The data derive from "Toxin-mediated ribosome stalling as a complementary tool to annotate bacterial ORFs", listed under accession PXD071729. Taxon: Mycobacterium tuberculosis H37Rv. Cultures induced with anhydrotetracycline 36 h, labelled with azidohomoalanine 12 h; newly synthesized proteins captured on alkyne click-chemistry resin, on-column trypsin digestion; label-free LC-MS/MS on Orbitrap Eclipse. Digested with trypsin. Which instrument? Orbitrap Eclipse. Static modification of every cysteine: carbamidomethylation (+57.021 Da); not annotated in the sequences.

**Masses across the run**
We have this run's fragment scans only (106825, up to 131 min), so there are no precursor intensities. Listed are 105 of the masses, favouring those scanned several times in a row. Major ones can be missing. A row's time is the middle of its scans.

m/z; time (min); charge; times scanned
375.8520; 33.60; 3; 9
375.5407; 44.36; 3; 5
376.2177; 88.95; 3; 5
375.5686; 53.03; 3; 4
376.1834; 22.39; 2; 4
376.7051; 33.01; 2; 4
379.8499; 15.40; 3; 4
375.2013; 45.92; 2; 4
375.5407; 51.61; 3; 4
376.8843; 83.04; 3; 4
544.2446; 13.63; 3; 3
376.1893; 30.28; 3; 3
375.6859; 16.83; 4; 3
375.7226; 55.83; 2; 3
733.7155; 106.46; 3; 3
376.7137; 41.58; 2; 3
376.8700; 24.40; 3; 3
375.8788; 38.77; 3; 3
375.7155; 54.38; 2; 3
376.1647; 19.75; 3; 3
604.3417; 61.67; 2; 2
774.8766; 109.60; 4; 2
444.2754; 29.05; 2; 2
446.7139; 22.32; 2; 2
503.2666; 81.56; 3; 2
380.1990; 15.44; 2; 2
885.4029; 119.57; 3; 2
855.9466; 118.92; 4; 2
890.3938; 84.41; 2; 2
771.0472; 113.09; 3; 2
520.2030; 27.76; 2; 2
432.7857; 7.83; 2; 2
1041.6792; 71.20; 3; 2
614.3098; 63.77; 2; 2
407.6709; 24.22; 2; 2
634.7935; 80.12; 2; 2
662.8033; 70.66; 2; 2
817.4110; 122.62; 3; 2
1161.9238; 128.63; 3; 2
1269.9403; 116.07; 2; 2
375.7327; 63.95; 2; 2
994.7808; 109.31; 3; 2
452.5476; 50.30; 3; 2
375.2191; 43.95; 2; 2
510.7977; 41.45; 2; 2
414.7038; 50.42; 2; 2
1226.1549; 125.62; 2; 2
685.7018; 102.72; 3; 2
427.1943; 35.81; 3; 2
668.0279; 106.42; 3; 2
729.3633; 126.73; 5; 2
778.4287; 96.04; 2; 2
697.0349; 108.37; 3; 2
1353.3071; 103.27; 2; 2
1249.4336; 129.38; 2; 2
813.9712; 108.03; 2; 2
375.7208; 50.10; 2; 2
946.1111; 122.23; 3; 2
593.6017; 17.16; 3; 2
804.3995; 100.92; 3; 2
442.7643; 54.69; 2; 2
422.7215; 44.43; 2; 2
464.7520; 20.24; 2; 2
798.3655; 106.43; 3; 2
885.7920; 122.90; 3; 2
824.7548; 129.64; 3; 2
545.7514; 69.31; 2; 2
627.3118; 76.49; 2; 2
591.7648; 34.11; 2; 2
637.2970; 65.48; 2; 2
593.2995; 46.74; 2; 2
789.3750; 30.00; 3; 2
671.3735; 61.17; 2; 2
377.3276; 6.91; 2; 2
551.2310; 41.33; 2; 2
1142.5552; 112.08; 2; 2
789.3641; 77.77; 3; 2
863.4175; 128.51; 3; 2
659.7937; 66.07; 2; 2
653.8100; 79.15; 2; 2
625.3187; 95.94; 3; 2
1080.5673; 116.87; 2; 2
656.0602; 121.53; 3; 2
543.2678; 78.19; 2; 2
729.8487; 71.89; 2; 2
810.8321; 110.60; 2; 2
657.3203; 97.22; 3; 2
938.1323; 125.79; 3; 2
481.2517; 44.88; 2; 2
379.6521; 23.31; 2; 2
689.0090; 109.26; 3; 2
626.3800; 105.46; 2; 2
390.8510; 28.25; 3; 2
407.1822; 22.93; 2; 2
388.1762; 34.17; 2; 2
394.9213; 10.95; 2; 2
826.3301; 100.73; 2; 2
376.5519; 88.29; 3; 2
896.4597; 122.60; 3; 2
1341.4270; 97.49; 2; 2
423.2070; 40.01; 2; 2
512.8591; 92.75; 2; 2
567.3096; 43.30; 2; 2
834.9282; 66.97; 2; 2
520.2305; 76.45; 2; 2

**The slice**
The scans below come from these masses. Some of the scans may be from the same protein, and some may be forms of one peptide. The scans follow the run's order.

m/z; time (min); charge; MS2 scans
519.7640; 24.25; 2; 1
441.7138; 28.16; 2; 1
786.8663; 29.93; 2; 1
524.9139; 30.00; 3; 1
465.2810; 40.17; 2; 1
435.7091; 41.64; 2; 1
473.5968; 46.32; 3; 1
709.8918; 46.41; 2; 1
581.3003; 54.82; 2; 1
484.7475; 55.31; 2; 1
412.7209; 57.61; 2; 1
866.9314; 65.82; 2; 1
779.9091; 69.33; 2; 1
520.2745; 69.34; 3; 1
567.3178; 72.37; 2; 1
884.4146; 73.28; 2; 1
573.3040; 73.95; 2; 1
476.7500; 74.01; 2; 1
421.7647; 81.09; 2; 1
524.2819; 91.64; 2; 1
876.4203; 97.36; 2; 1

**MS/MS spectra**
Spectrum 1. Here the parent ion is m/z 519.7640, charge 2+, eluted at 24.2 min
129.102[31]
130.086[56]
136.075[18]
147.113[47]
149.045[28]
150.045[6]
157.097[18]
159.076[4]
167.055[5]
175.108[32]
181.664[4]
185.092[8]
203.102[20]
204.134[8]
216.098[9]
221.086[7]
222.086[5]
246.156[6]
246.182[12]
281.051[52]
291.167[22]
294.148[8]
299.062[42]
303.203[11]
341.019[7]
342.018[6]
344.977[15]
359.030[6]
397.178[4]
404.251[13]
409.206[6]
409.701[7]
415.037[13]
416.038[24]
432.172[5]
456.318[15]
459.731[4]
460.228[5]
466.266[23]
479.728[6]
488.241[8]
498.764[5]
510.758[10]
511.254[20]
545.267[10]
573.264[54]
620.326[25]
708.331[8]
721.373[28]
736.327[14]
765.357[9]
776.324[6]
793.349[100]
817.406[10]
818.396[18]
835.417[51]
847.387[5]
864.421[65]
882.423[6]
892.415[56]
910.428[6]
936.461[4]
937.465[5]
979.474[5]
Matched peaks: y1-H2O = 129.102, y1-NH3 = 130.086, Imm-Y = 136.075, y1 = 147.113, int. GV = 157.097, y2 = 246.182, y3 = 303.203, b7²⁺ = 397.178, y4 = 466.266, precursor-H2O²⁺ = 510.758, precursor-NH3²⁺ = 511.254, a5 = 545.267, b5 = 573.264, a6 = 708.331, b6 = 736.327, a7 = 765.357, b7-NH3 = 776.324, b7 = 793.349, a8 = 864.421, y8 = 882.423, b8 = 892.415
Candidate: RGETEYGVK 99%
Protein: Zinc metalloprotease Rip1 (rip1, P9WHS3)
Further peaks fit a co-eluting peptide: TTNTTDLSGK, charge 2, m/z 519.26; its peaks: b2 = 203.102, y2 = 204.134, y3 = 291.167, y4 = 404.251, y6 = 620.326, y7 = 721.373, y8 = 835.417, y9 = 936.461

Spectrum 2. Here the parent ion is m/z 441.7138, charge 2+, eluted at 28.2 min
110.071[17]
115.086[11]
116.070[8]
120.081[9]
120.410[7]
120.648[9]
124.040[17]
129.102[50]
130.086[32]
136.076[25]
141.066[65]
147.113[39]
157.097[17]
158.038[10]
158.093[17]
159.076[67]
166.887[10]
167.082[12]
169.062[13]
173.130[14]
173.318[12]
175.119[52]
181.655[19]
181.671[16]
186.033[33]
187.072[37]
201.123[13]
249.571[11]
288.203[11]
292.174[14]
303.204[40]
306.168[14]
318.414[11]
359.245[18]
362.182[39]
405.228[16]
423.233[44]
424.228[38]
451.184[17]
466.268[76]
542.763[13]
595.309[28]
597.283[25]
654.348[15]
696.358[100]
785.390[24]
Compared with scan 1, the neutral mass is about 156.10 Da lighter. The peaks in common include that scan's y1, y3 and y4.
Matched peaks: y1-H2O = 129.102, y1-NH3 = 130.086, Imm-Y = 136.076, y1 = 147.113, a2 = 159.076, b2-H2O = 169.062, b2 = 187.072, y3 = 303.204, int. TEYG = 451.184, y4 = 466.268, y5 = 595.309, y6 = 696.358
Candidate: GETEYGVK 99%
Protein: Zinc metalloprotease Rip1 (rip1, P9WHS3)

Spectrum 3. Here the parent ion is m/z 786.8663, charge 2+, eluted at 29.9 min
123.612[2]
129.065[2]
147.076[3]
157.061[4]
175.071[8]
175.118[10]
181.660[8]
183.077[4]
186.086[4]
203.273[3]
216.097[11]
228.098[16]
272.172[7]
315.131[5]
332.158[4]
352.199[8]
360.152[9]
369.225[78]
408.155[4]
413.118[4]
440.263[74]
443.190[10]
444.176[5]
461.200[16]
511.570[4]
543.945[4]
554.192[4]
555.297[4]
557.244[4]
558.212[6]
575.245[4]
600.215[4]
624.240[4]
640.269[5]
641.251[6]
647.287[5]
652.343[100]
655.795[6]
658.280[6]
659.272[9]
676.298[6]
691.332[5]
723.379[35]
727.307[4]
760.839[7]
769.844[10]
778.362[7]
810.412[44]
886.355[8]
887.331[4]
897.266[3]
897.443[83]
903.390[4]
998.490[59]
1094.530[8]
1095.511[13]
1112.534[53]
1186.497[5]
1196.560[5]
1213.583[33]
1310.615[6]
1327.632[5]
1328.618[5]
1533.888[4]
Matched peaks: a2 = 147.076, b2-H2O = 157.061, b2 = 175.071, y1 = 175.118, int. AN = 186.086, int. NT = 216.097, b3-H2O = 228.098, y2 = 272.172, a4 = 332.158, y3-NH3 = 352.199, b4 = 360.152, y3 = 369.225, y4 = 440.263, b5-H2O = 443.190, b5-NH3 = 444.176, b5 = 461.200, b6-NH3 = 558.212, b6 = 575.245, y6 = 652.343, b7-H2O = 658.280, y7 = 723.379, y8 = 810.412, y9 = 897.443, b10-H2O = 903.390, y10 = 998.490, y11-H2O = 1094.530, y11-NH3 = 1095.511, y11 = 1112.534, b13-H2O = 1186.497, y12-NH3 = 1196.560, y12 = 1213.583, y13 = 1327.632
Candidate: SSANTNTSSAPDAPPR 99%
Protein: HTH-type transcriptional repressor KstR (kstR, P96856)

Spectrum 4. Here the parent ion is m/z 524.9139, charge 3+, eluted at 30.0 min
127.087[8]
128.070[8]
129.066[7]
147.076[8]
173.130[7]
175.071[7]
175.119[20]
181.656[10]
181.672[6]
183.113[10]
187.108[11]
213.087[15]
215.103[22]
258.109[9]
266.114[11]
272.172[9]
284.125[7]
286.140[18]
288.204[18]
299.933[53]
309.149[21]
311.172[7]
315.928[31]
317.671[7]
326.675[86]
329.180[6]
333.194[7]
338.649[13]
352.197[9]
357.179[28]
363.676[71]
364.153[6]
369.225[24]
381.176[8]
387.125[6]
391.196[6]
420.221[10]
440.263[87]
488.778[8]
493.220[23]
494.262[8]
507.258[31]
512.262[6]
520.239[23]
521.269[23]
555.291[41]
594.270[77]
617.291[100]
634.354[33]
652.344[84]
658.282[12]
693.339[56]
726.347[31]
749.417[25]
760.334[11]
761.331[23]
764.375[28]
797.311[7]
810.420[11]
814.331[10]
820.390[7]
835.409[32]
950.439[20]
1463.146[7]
Same neutral mass as scan 3, at another charge and at about the same time. Shared peaks include that scan's b2, y1, y2, y3, y4, y6 and y8.
Matched peaks: a2 = 147.076, b2 = 175.071, y1 = 175.119, y2 = 272.172, int. APD = 284.125, y6-H2O²⁺ = 317.671, y6²⁺ = 326.675, y3-NH3 = 352.197, y3 = 369.225, int. PDAP = 381.176, y4 = 440.263, y5 = 555.291, y6 = 652.344, b7-H2O = 658.282, y8 = 810.420
Candidate: SSANTNTSSAPDAPPR 99%
Protein: HTH-type transcriptional repressor KstR (kstR, P96856)
Further peaks fit a co-eluting peptide: VDAAVTGCTR, charge 2, m/z 525.26; its peaks: b2 = 215.103, b3 = 286.140, b4 = 357.179, y4 = 493.220, y5 = 594.270, y6 = 693.339, y7 = 764.375, y8 = 835.409, y9 = 950.439

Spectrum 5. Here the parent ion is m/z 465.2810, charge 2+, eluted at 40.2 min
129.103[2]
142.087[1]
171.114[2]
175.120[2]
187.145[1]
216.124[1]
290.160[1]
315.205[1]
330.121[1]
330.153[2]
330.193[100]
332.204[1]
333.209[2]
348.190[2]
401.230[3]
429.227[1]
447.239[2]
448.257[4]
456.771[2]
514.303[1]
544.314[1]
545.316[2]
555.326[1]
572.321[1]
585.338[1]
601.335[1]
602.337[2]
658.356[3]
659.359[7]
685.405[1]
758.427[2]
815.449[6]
Matched peaks: y1 = 175.120, precursor-NH3²⁺ = 456.771, b5 = 555.326
Candidate: RGVEIISR 90%
Protein: Uncharacterized protein Rv1312 (Rv1312, P9WM29)

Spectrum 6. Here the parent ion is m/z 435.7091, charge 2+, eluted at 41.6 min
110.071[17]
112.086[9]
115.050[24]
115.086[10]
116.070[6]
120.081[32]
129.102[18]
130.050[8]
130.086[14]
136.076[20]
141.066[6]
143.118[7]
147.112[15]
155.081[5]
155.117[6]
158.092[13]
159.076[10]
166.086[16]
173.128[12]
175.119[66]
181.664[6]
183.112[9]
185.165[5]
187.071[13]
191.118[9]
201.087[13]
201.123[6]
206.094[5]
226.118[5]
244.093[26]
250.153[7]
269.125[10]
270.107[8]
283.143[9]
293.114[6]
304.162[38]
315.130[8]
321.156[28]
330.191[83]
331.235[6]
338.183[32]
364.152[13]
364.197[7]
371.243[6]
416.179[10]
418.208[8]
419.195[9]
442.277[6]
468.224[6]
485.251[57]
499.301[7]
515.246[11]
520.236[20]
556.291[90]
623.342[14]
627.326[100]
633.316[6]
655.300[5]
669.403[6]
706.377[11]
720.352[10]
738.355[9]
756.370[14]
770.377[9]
Matched peaks: Imm-R-NH3 = 112.086, b2 = 115.050, Imm-F = 120.081, Imm-Y = 136.076, y1-NH3 = 158.092, int. GE-CO = 159.076, y1 = 175.119, int. GE = 187.071, int. EA = 201.087, b3 = 244.093, b4 = 315.130, y2-NH3 = 321.156, y2 = 338.183, int. EAAF = 419.195, y3-NH3 = 468.224, y3 = 485.251, y4 = 556.291, y5 = 627.326, y6-H2O = 738.355, y6 = 756.370
Candidate: GGEAAFYR 99%
Protein: Uncharacterized protein Rv1312 (Rv1312, P9WM29)
Further peaks fit a co-eluting peptide: KGDDVASITDER, charge 3, m/z 435.88; its peaks: y2 = 304.162, b4 = 416.179, b5 = 515.246, y4 = 520.236, y6 = 720.352

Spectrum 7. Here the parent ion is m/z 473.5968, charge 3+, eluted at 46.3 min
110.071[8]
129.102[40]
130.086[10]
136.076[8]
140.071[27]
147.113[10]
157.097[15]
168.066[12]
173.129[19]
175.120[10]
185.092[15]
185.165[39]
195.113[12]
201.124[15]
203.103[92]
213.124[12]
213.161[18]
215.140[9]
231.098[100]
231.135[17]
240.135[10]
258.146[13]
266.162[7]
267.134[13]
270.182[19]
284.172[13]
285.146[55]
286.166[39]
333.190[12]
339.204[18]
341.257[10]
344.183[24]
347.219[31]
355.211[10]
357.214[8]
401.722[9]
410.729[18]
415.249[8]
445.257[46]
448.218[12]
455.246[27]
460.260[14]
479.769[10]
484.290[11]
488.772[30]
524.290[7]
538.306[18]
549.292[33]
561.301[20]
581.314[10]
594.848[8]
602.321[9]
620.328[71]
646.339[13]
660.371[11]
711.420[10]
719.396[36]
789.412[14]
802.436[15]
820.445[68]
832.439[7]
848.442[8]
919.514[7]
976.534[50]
Matched peaks: Imm-H = 110.071, y1-H2O = 129.102, y1-NH3 = 130.086, y1 = 147.113, int. VG = 157.097, int. VT-CO = 173.129, int. LV-CO = 185.165, int. VT = 201.124, a2 = 203.103, int. LV = 213.161, b2 = 231.098, int. GVT-H2O = 240.135, int. GVT = 258.146, y2-H2O = 266.162, int. LVG = 270.182, y2 = 284.172, b3 = 344.183, y3 = 355.211, int. VGVT = 357.214, y8-H2O²⁺ = 401.722, y8²⁺ = 410.729, y9²⁺ = 460.260, y10-H2O²⁺ = 479.769, y10²⁺ = 488.772, y11²⁺ = 538.306, y5 = 549.292, y12²⁺ = 594.848, y6 = 620.328, y7 = 719.396, y8-H2O = 802.436, y8 = 820.445, y9 = 919.514, y10 = 976.534
Candidate: TELVGVTVAGHAHK 99%
Protein: Large ribosomal subunit protein bL32 (rpmF, P9WH99)

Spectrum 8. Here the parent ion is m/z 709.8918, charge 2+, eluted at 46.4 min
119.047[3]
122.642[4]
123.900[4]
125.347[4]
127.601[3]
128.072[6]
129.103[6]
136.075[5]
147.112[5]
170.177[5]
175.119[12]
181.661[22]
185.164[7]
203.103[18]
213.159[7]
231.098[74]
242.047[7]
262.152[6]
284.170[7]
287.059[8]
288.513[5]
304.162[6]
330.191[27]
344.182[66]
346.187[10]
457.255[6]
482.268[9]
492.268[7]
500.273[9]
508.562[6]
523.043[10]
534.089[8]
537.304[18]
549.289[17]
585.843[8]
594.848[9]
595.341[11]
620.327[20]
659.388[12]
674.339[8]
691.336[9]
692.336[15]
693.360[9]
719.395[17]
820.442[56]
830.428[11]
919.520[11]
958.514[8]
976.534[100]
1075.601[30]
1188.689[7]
The same neutral mass as scan 7, at another charge and at about the same time. Shared peaks include that scan's y2, y5, y6, y7, y8, y9, y10 and y12²⁺.
Matched peaks: y1-H2O = 129.103, y1 = 147.112, int. LV-CO = 185.164, a2 = 203.103, int. LV = 213.159, b2 = 231.098, y2 = 284.170, b3 = 344.182, y4 = 492.268, b5 = 500.273, y5 = 549.289, y12-H2O²⁺ = 585.843, y12²⁺ = 594.848, y6 = 620.327, y7 = 719.395, y8 = 820.442, y9 = 919.520, y10-H2O = 958.514, y10 = 976.534, y11 = 1075.601, y12 = 1188.689
Candidate: TELVGVTVAGHAHK 99%
Protein: Large ribosomal subunit protein bL32 (rpmF, P9WH99)

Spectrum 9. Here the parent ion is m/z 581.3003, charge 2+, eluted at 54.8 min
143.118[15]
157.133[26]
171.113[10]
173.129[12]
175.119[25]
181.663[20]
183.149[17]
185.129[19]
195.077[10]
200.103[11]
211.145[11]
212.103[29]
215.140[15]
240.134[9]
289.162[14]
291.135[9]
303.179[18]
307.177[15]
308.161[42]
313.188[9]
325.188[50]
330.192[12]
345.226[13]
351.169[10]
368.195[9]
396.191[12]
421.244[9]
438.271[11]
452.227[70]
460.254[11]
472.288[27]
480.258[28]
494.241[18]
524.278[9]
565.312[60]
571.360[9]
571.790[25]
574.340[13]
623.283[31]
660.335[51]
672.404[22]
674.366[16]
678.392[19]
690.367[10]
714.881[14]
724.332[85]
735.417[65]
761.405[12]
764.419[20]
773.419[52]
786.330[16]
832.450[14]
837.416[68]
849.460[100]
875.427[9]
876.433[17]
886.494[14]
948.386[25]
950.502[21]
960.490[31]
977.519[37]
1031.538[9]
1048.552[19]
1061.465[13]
Matched peaks: y1 = 175.119, b2-NH3 = 195.077, b2 = 212.103, b3-H2O = 307.177, b3-NH3 = 308.161, b3 = 325.188, b4-NH3 = 421.244, b4 = 438.271, y4 = 494.241, y9²⁺ = 524.278, y5 = 623.283, y6-CH4SO = 660.335, y6 = 724.332, y7-CH4SO = 773.419, y7 = 837.416, y8 = 950.502
Candidate: NPLLTEAM[+15.9949]TR 99%
Protein: HTH-type transcriptional repressor KstR (kstR, P96856)
Further peaks fit a co-eluting peptide: LAQNGLIYNR, charge 2, m/z 581.32; its peaks: b2 = 185.129, y2 = 289.162, b3 = 313.188, y3 = 452.227, y4 = 565.312, y5 = 678.392, y6 = 735.417, y7 = 849.460, y8 = 977.519, y9 = 1048.552

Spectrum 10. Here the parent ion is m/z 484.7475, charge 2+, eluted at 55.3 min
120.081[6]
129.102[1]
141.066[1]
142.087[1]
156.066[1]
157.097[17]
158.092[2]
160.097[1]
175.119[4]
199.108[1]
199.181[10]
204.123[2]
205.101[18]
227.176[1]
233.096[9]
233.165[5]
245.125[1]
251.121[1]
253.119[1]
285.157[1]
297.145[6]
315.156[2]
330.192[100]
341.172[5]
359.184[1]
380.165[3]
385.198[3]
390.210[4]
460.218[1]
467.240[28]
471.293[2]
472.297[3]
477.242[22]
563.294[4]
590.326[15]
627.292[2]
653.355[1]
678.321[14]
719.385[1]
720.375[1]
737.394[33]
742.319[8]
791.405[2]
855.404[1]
Matched peaks: Imm-F = 120.081, y1-NH3 = 158.092, y1 = 175.119, a2 = 199.181, b2 = 227.176, y5-CH4SO = 563.294, y5 = 627.292, y6-CH4SO = 678.321, y6 = 742.319, y7-CH4SO = 791.405, y7 = 855.404
Candidate: LIDSM[+15.9949]FAR 90%
Protein: HTH-type transcriptional repressor KstR (kstR, P96856)

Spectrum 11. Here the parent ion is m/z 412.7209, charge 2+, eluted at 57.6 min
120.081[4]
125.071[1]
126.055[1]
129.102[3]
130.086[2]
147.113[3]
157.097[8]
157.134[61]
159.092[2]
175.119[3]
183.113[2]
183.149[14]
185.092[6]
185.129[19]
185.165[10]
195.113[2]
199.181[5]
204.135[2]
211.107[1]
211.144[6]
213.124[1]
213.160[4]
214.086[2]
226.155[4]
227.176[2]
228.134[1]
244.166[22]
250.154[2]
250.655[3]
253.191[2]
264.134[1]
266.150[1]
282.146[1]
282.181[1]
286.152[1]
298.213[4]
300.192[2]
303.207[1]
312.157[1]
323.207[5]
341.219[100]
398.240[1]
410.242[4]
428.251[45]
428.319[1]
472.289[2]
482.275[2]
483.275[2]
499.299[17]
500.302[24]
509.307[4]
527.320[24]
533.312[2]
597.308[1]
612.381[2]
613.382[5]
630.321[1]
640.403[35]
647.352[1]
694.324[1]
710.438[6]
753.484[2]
Matched peaks: Imm-F = 120.081, y1-H2O = 129.102, y1-NH3 = 130.086, y1 = 147.113, y2 = 204.135, b2-NH3 = 211.107, b2 = 228.134, y3 = 303.207, y5-CH4SO = 533.312, y5 = 597.308, y6-CH4SO = 647.352, y6-NH3 = 694.324
Candidate: LNFM[+15.9949]VGK 90%
Protein: HTH-type transcriptional repressor KstR (kstR, P96856)
Further peaks fit a co-eluting peptide: ALIVSPPK, charge 2, m/z 412.77; its peaks: b2 = 185.129, y2 = 244.166, b3 = 298.213, y3 = 341.219, y4 = 428.251, y5 = 527.320, y6 = 640.403, y7 = 753.484

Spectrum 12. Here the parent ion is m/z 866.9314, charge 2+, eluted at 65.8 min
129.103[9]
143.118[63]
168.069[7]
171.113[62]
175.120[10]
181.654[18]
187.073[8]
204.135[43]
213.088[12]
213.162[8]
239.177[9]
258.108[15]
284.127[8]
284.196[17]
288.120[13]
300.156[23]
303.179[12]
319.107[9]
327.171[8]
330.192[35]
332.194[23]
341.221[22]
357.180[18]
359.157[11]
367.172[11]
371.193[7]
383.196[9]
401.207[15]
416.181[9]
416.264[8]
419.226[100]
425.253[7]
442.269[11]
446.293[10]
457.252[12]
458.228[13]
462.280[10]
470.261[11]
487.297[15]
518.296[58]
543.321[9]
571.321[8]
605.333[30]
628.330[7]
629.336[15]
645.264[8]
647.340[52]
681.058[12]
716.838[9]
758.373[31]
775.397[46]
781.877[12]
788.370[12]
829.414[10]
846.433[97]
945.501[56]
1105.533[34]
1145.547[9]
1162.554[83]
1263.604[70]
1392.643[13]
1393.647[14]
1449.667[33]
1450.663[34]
Matched peaks: y1-H2O = 129.103, a2 = 143.118, b2 = 171.113, int. GE = 187.073, y2 = 204.135, int. VI = 213.162, int. QE = 258.108, b3 = 284.196, int. GET = 288.120, int. IGE = 300.156, int. TGC = 319.107, y3 = 332.194, b4 = 341.221, int. QEV = 357.180, int. IGET = 401.207, y4 = 419.226, a5 = 442.269, b5 = 470.261, y5 = 518.296, b7 = 628.330, y6 = 647.340, y7-NH3 = 758.373, y7 = 775.397, y15²⁺ = 781.877, b8 = 788.370, y8-NH3 = 829.414, y8 = 846.433, y9 = 945.501, y10 = 1105.533, y11 = 1162.554, y12 = 1263.604, y13 = 1392.643, y13 13C = 1393.647, y14 = 1449.667, y14 13C = 1450.663
Candidate: AVIGETGCVAQEVSQGK 99%
Protein: Zinc metalloprotease Rip1 (rip1, P9WHS3)

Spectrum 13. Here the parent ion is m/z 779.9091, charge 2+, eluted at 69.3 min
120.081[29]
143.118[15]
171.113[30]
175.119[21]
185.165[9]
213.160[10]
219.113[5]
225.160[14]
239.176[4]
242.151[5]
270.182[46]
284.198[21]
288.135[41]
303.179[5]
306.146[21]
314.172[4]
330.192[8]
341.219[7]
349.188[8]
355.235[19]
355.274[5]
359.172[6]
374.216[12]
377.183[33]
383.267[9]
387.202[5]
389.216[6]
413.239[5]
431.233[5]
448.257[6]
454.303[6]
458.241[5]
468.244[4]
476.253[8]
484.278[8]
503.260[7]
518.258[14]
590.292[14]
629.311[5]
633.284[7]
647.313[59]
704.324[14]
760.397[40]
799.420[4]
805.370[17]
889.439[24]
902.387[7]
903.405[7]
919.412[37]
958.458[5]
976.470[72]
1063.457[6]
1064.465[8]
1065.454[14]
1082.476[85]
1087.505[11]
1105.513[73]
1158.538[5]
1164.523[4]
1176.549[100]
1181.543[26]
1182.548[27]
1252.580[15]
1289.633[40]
Matched peaks: a2 = 143.118, b2 = 171.113, y1 = 175.119, int. VL-CO = 185.165, int. VL = 213.160, b3 = 270.182, int. AVL = 284.198, y2 = 303.179, int. LAE = 314.172, int. AVLA = 355.235, a4 = 355.274, y3 = 374.216, b4 = 383.267, int. VLAE = 413.239, b5 = 454.303, y4 = 503.260, y5 = 590.292, y6 = 647.313, y7 = 760.397, b8 = 799.420, y8 = 889.439, y9-H2O = 958.458, y9 = 976.470, y10-H2O = 1087.505, y10 = 1105.513, y11-H2O = 1158.538, y11 = 1176.549, y12 = 1289.633
Candidate: VAVLAESELGSEAQR 99%
Protein: HTH-type transcriptional repressor KstR (kstR, P96856)
Further peaks fit a co-eluting peptide: ASFAVYNTADEVDR, charge 2, m/z 779.36; its peaks: b3 = 306.146, b4 = 377.183, y3 = 389.216, b5 = 476.253, y4 = 518.258, y5 = 633.284, y6 = 704.324, y7 = 805.370, y8 = 919.412, y9 = 1082.476, y10 = 1181.543, y11 = 1252.580

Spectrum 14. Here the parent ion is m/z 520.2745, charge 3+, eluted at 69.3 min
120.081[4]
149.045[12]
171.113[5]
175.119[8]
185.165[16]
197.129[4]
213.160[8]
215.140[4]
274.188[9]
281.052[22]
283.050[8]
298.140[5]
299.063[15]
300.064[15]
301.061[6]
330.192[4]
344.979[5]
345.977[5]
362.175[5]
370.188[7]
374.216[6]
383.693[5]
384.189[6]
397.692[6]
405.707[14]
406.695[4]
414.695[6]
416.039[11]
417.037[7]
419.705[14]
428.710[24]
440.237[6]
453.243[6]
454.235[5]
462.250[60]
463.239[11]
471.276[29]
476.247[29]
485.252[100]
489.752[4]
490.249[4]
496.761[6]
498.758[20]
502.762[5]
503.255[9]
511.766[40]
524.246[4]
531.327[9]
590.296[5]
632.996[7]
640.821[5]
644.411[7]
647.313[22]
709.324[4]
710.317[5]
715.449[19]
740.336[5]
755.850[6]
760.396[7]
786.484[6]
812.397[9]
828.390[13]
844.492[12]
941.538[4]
The same neutral mass as scan 13, at another charge and at about the same time. Shared peaks include that scan's b2, y1, y3, y4, y5, y6 and y7.
Matched peaks: b2 = 171.113, y1 = 175.119, y3 = 374.216, y4-H2O = 485.252, y4 = 503.255, y5 = 590.296, y6 = 647.313, y7 = 760.396
Candidate: VAVLAESELGSEAQR 99%
Protein: HTH-type transcriptional repressor KstR (kstR, P96856)

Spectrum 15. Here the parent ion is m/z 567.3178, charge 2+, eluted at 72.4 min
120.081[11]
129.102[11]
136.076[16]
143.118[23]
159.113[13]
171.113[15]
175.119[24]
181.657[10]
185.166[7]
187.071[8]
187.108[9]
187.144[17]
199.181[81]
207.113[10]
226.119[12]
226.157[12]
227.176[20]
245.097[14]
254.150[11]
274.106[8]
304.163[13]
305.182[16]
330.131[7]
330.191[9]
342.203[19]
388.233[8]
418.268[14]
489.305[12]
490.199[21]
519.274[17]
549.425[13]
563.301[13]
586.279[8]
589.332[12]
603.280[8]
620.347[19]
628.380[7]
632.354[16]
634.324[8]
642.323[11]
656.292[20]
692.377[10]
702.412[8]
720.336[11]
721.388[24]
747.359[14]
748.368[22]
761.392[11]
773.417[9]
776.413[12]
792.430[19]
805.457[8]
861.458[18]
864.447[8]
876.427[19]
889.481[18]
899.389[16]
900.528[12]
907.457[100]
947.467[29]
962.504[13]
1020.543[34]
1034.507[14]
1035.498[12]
Matched peaks: y1-H2O = 129.102, a2 = 199.181, b2 = 227.176, y3 = 305.182, b3 = 342.203, y4 = 418.268, y5 = 489.305, y6 = 620.347, y7 = 721.388, y8 = 792.430, y9 = 907.457, y10 = 1020.543
Candidate: ILDATMAIASK 99%
Protein: HTH-type transcriptional repressor KstR (kstR, P96856)

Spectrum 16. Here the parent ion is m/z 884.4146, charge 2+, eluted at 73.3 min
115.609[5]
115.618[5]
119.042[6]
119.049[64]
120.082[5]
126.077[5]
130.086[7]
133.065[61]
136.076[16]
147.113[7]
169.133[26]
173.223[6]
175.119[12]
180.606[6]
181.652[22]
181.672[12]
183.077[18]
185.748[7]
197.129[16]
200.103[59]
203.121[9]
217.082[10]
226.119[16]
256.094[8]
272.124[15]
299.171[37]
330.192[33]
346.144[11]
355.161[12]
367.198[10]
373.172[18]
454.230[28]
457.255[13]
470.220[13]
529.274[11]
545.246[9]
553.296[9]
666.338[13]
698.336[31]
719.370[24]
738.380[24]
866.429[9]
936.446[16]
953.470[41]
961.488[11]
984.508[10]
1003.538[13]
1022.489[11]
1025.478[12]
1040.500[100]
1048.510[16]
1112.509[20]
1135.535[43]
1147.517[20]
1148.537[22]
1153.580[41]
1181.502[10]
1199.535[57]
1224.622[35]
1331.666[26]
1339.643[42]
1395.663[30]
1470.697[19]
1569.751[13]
Matched peaks: Imm-F = 120.082, y1 = 175.119, b3 = 272.124, b4-H2O = 355.161, b4 = 373.172, b5 = 470.220, y13-CH4SO²⁺ = 666.338, y13²⁺ = 698.336, y9 = 1025.478, y10-CH4SO = 1048.510, y10 = 1112.509, y11-CH4SO = 1135.535, y11 = 1199.535, y13-CH4SO = 1331.666, y13 = 1395.663
Candidate: VGDTPVSSFDEM[+15.9949]AAAVR 90%
Protein: Zinc metalloprotease Rip1 (rip1, P9WHS3)
Further peaks fit a co-eluting peptide: AQVMDALSSQANVSGYK, charge 2, m/z 884.93; its peaks: y1 = 147.113, b2 = 200.103, b3 = 299.171, y3 = 367.198, y4 = 454.230, y5 = 553.296, y7 = 738.380, y9 = 953.470, y10 = 1040.500, y11 = 1153.580, y12 = 1224.622, y13 = 1339.643, y14 = 1470.697, y15 = 1569.751

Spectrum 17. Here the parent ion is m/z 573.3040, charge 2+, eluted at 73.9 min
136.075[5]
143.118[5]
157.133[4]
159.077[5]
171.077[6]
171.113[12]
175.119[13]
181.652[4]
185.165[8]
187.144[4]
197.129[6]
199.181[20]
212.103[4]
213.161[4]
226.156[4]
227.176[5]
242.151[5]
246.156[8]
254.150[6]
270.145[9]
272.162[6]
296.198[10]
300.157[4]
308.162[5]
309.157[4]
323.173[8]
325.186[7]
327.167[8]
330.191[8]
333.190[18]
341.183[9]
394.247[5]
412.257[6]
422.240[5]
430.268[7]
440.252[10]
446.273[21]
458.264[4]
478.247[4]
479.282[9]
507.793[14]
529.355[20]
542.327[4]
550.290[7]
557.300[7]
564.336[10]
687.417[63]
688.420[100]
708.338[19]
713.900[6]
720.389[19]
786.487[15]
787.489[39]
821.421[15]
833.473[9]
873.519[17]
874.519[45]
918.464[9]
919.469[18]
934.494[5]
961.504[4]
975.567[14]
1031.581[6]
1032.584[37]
Compared with scan 9, this peptide measures about 15.99 Da lighter. Shared peaks include scan 9's b2, b3 and y1. Shifted by that mass: scan 9's y4 to 478.247, y6 to 708.338, y7 to 821.421, y8 to 934.494.
Matched peaks: y1 = 175.119, b2 = 212.103, b3-NH3 = 308.162, b3 = 325.186, y4 = 478.247, y6 = 708.338, y7 = 821.421, y8 = 934.494
Candidate: NPLLTEAMTR 90%
Protein: HTH-type transcriptional repressor KstR (kstR, P96856)
Further peaks fit a co-eluting peptide: LGTSVIQLSAR, charge 2, m/z 572.84; its peaks: b2 = 171.113, y2 = 246.156, b3 = 272.162, y3 = 333.190, y4 = 446.273, b5 = 458.264, y6 = 687.417, y7 = 786.487, y8 = 873.519, y10 = 1031.581

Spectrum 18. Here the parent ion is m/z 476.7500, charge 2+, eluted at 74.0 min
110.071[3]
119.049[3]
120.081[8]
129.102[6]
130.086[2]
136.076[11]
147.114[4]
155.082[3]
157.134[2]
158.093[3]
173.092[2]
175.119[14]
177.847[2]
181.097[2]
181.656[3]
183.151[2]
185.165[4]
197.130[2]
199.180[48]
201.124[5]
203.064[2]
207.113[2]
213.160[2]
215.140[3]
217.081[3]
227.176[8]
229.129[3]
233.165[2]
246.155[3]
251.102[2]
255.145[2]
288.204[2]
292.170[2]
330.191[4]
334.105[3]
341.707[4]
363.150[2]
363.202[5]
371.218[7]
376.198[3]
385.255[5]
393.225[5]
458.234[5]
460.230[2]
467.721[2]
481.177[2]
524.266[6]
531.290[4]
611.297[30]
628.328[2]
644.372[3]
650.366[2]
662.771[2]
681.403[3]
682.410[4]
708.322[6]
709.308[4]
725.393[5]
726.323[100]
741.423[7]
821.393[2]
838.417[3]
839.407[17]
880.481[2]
Compared with scan 10, the neutral mass is about 16.00 Da lighter. Shared peaks include scan 10's b2 and y1. Moved by the same mass: that scan's y5 to 611.297, y6 to 726.323, y7 to 839.407.
Matched peaks: Imm-F = 120.081, y1-NH3 = 158.093, y1 = 175.119, a2 = 199.180, b2 = 227.176, y2-NH3 = 229.129, y2 = 246.155, int. DSM = 334.105, y3-NH3 = 376.198, y3 = 393.225, int. DSMF = 481.177, y4 = 524.266, y5 = 611.297, y6 = 726.323, y7-H2O = 821.393, y7 = 839.407
Candidate: LIDSMFAR 99%
Protein: HTH-type transcriptional repressor KstR (kstR, P96856)

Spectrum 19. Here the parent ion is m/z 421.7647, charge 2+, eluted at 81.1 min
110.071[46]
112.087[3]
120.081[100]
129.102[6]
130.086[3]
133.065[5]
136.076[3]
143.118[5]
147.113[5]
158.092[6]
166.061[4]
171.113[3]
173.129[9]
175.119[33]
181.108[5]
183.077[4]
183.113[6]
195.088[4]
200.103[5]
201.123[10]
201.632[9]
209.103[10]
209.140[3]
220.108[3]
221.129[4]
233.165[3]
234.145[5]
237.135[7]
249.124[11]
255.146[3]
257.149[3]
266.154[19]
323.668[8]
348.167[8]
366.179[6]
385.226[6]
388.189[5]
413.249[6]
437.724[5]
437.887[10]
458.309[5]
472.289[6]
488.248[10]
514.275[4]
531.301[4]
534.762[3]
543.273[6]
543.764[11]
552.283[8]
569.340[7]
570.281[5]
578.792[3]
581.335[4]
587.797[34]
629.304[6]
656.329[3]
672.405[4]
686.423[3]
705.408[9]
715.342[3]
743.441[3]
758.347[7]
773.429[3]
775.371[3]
Matched peaks: Imm-R-NH3 = 112.087, y1-NH3 = 158.092, y1 = 175.119, precursor-NH3²⁺ = 413.249, y4 = 458.309, b5 = 569.340, y6 = 686.423
Candidate: RLDLAVR 90%
Protein: HTH-type transcriptional repressor KstR (kstR, P96856)

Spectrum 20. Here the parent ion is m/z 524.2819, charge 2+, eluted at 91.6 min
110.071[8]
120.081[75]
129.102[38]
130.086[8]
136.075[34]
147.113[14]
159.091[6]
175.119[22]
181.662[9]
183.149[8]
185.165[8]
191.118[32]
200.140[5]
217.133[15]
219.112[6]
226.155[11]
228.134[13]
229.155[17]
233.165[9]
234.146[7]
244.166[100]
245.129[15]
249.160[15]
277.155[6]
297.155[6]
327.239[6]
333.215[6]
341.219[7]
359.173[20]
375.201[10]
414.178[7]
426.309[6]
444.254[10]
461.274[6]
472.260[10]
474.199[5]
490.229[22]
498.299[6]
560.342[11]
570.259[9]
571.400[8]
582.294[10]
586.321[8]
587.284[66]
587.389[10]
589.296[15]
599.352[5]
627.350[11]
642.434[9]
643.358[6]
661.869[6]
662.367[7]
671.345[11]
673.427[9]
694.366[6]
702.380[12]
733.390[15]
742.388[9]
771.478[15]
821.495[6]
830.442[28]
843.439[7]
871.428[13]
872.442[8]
Matched peaks: none made
Candidate: unassigned

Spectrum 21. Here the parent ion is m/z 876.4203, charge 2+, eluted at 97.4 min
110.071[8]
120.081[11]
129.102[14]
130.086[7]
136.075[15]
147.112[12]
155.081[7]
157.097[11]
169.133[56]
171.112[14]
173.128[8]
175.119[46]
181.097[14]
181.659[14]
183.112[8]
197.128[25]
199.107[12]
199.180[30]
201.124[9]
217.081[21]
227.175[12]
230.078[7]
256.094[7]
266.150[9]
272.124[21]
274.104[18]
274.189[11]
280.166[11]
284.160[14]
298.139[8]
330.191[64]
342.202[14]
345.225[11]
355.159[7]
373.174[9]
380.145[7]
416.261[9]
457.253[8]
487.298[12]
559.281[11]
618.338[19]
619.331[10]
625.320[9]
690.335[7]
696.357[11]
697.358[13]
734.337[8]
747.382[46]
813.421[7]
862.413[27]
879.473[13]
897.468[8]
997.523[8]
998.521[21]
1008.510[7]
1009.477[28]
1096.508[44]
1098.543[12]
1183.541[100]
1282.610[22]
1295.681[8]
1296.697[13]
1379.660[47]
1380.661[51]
Relative to scan 16, the neutral mass is about 15.99 Da lighter. The peaks in common include scan 16's b3, b4 and y1. Moved by the same mass, divided by the ion's charge: that scan's y9 to 1009.477, y10 to 1096.508, y11 to 1183.541, y13 to 1379.660, y13²⁺ to 690.335.
Matched peaks: Imm-F = 120.081, a2 = 129.102, b2 = 157.097, int. PV-CO = 169.133, int. AV = 171.112, y1 = 175.119, int. TP-H2O = 181.097, int. PV = 197.128, int. TP = 199.107, int. DT = 217.081, int. GDT-H2O = 256.094, int. PVS-H2O = 266.150, b3 = 272.124, int. GDT = 274.104, y2 = 274.189, int. PVS = 284.160, y3 = 345.225, b4-H2O = 355.159, b4 = 373.174, y4 = 416.261, y5 = 487.298, y6 = 618.338, y13²⁺ = 690.335, y7 = 747.382, y8 = 862.413, y9 = 1009.477, y10 = 1096.508, y11 = 1183.541, y12 = 1282.610, y13 = 1379.660, y13 13C = 1380.661
Candidate: VGDTPVSSFDEMAAAVR 99%
Protein: Zinc metalloprotease Rip1 (rip1, P9WHS3)
Further peaks fit a co-eluting peptide: LLDNPTVTSIASEYVK, charge 2, m/z 875.47; its peaks: y1 = 147.112, b2 = 227.175, b3 = 342.202, y5 = 625.320, y6 = 696.357, y9 = 997.523

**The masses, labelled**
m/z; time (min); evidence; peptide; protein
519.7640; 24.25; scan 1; RGETEYGVK; rip1
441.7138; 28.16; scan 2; GETEYGVK; rip1
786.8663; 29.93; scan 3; SSANTNTSSAPDAPPR; kstR
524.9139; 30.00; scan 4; SSANTNTSSAPDAPPR; kstR
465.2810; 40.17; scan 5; RGVEIISR; Rv1312
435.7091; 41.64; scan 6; GGEAAFYR; Rv1312
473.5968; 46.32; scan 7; TELVGVTVAGHAHK; rpmF
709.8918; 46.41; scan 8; TELVGVTVAGHAHK; rpmF
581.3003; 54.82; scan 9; NPLLTEAM[+15.9949]TR; kstR
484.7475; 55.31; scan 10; LIDSM[+15.9949]FAR; kstR
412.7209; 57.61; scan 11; LNFM[+15.9949]VGK; kstR
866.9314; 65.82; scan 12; AVIGETGCVAQEVSQGK; rip1
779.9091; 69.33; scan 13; VAVLAESELGSEAQR; kstR
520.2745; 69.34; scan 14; VAVLAESELGSEAQR; kstR
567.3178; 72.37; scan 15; ILDATMAIASK; kstR
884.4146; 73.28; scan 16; VGDTPVSSFDEM[+15.9949]AAAVR; rip1
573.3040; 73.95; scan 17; NPLLTEAMTR; kstR
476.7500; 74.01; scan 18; LIDSMFAR; kstR
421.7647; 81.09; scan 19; RLDLAVR; kstR
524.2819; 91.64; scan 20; unlabelled; -
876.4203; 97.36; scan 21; VGDTPVSSFDEMAAAVR; rip1

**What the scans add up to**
- Scans 1, 2, 12, 16 and 21: 4 peptides of Zinc metalloprotease Rip1 (rip1, P9WHS3). These scans cover residues 52-60, 133-149 and 173-189 of its 404 residues.
- Scans 3, 4, 9, 10, 11, 13, 14, 15, 17, 18 and 19: 7 peptides of HTH-type transcriptional repressor KstR (kstR, P96856). These scans cover residues 2-17, 22-36, 42-52, 114-120, 128-137, 156-163 and 205-211 of its 220 residues.
- Scans 5 and 6: 2 peptides of Uncharacterized protein Rv1312 (Rv1312, P9WM29). These scans cover residues 58-65 and 80-87 of its 147 residues.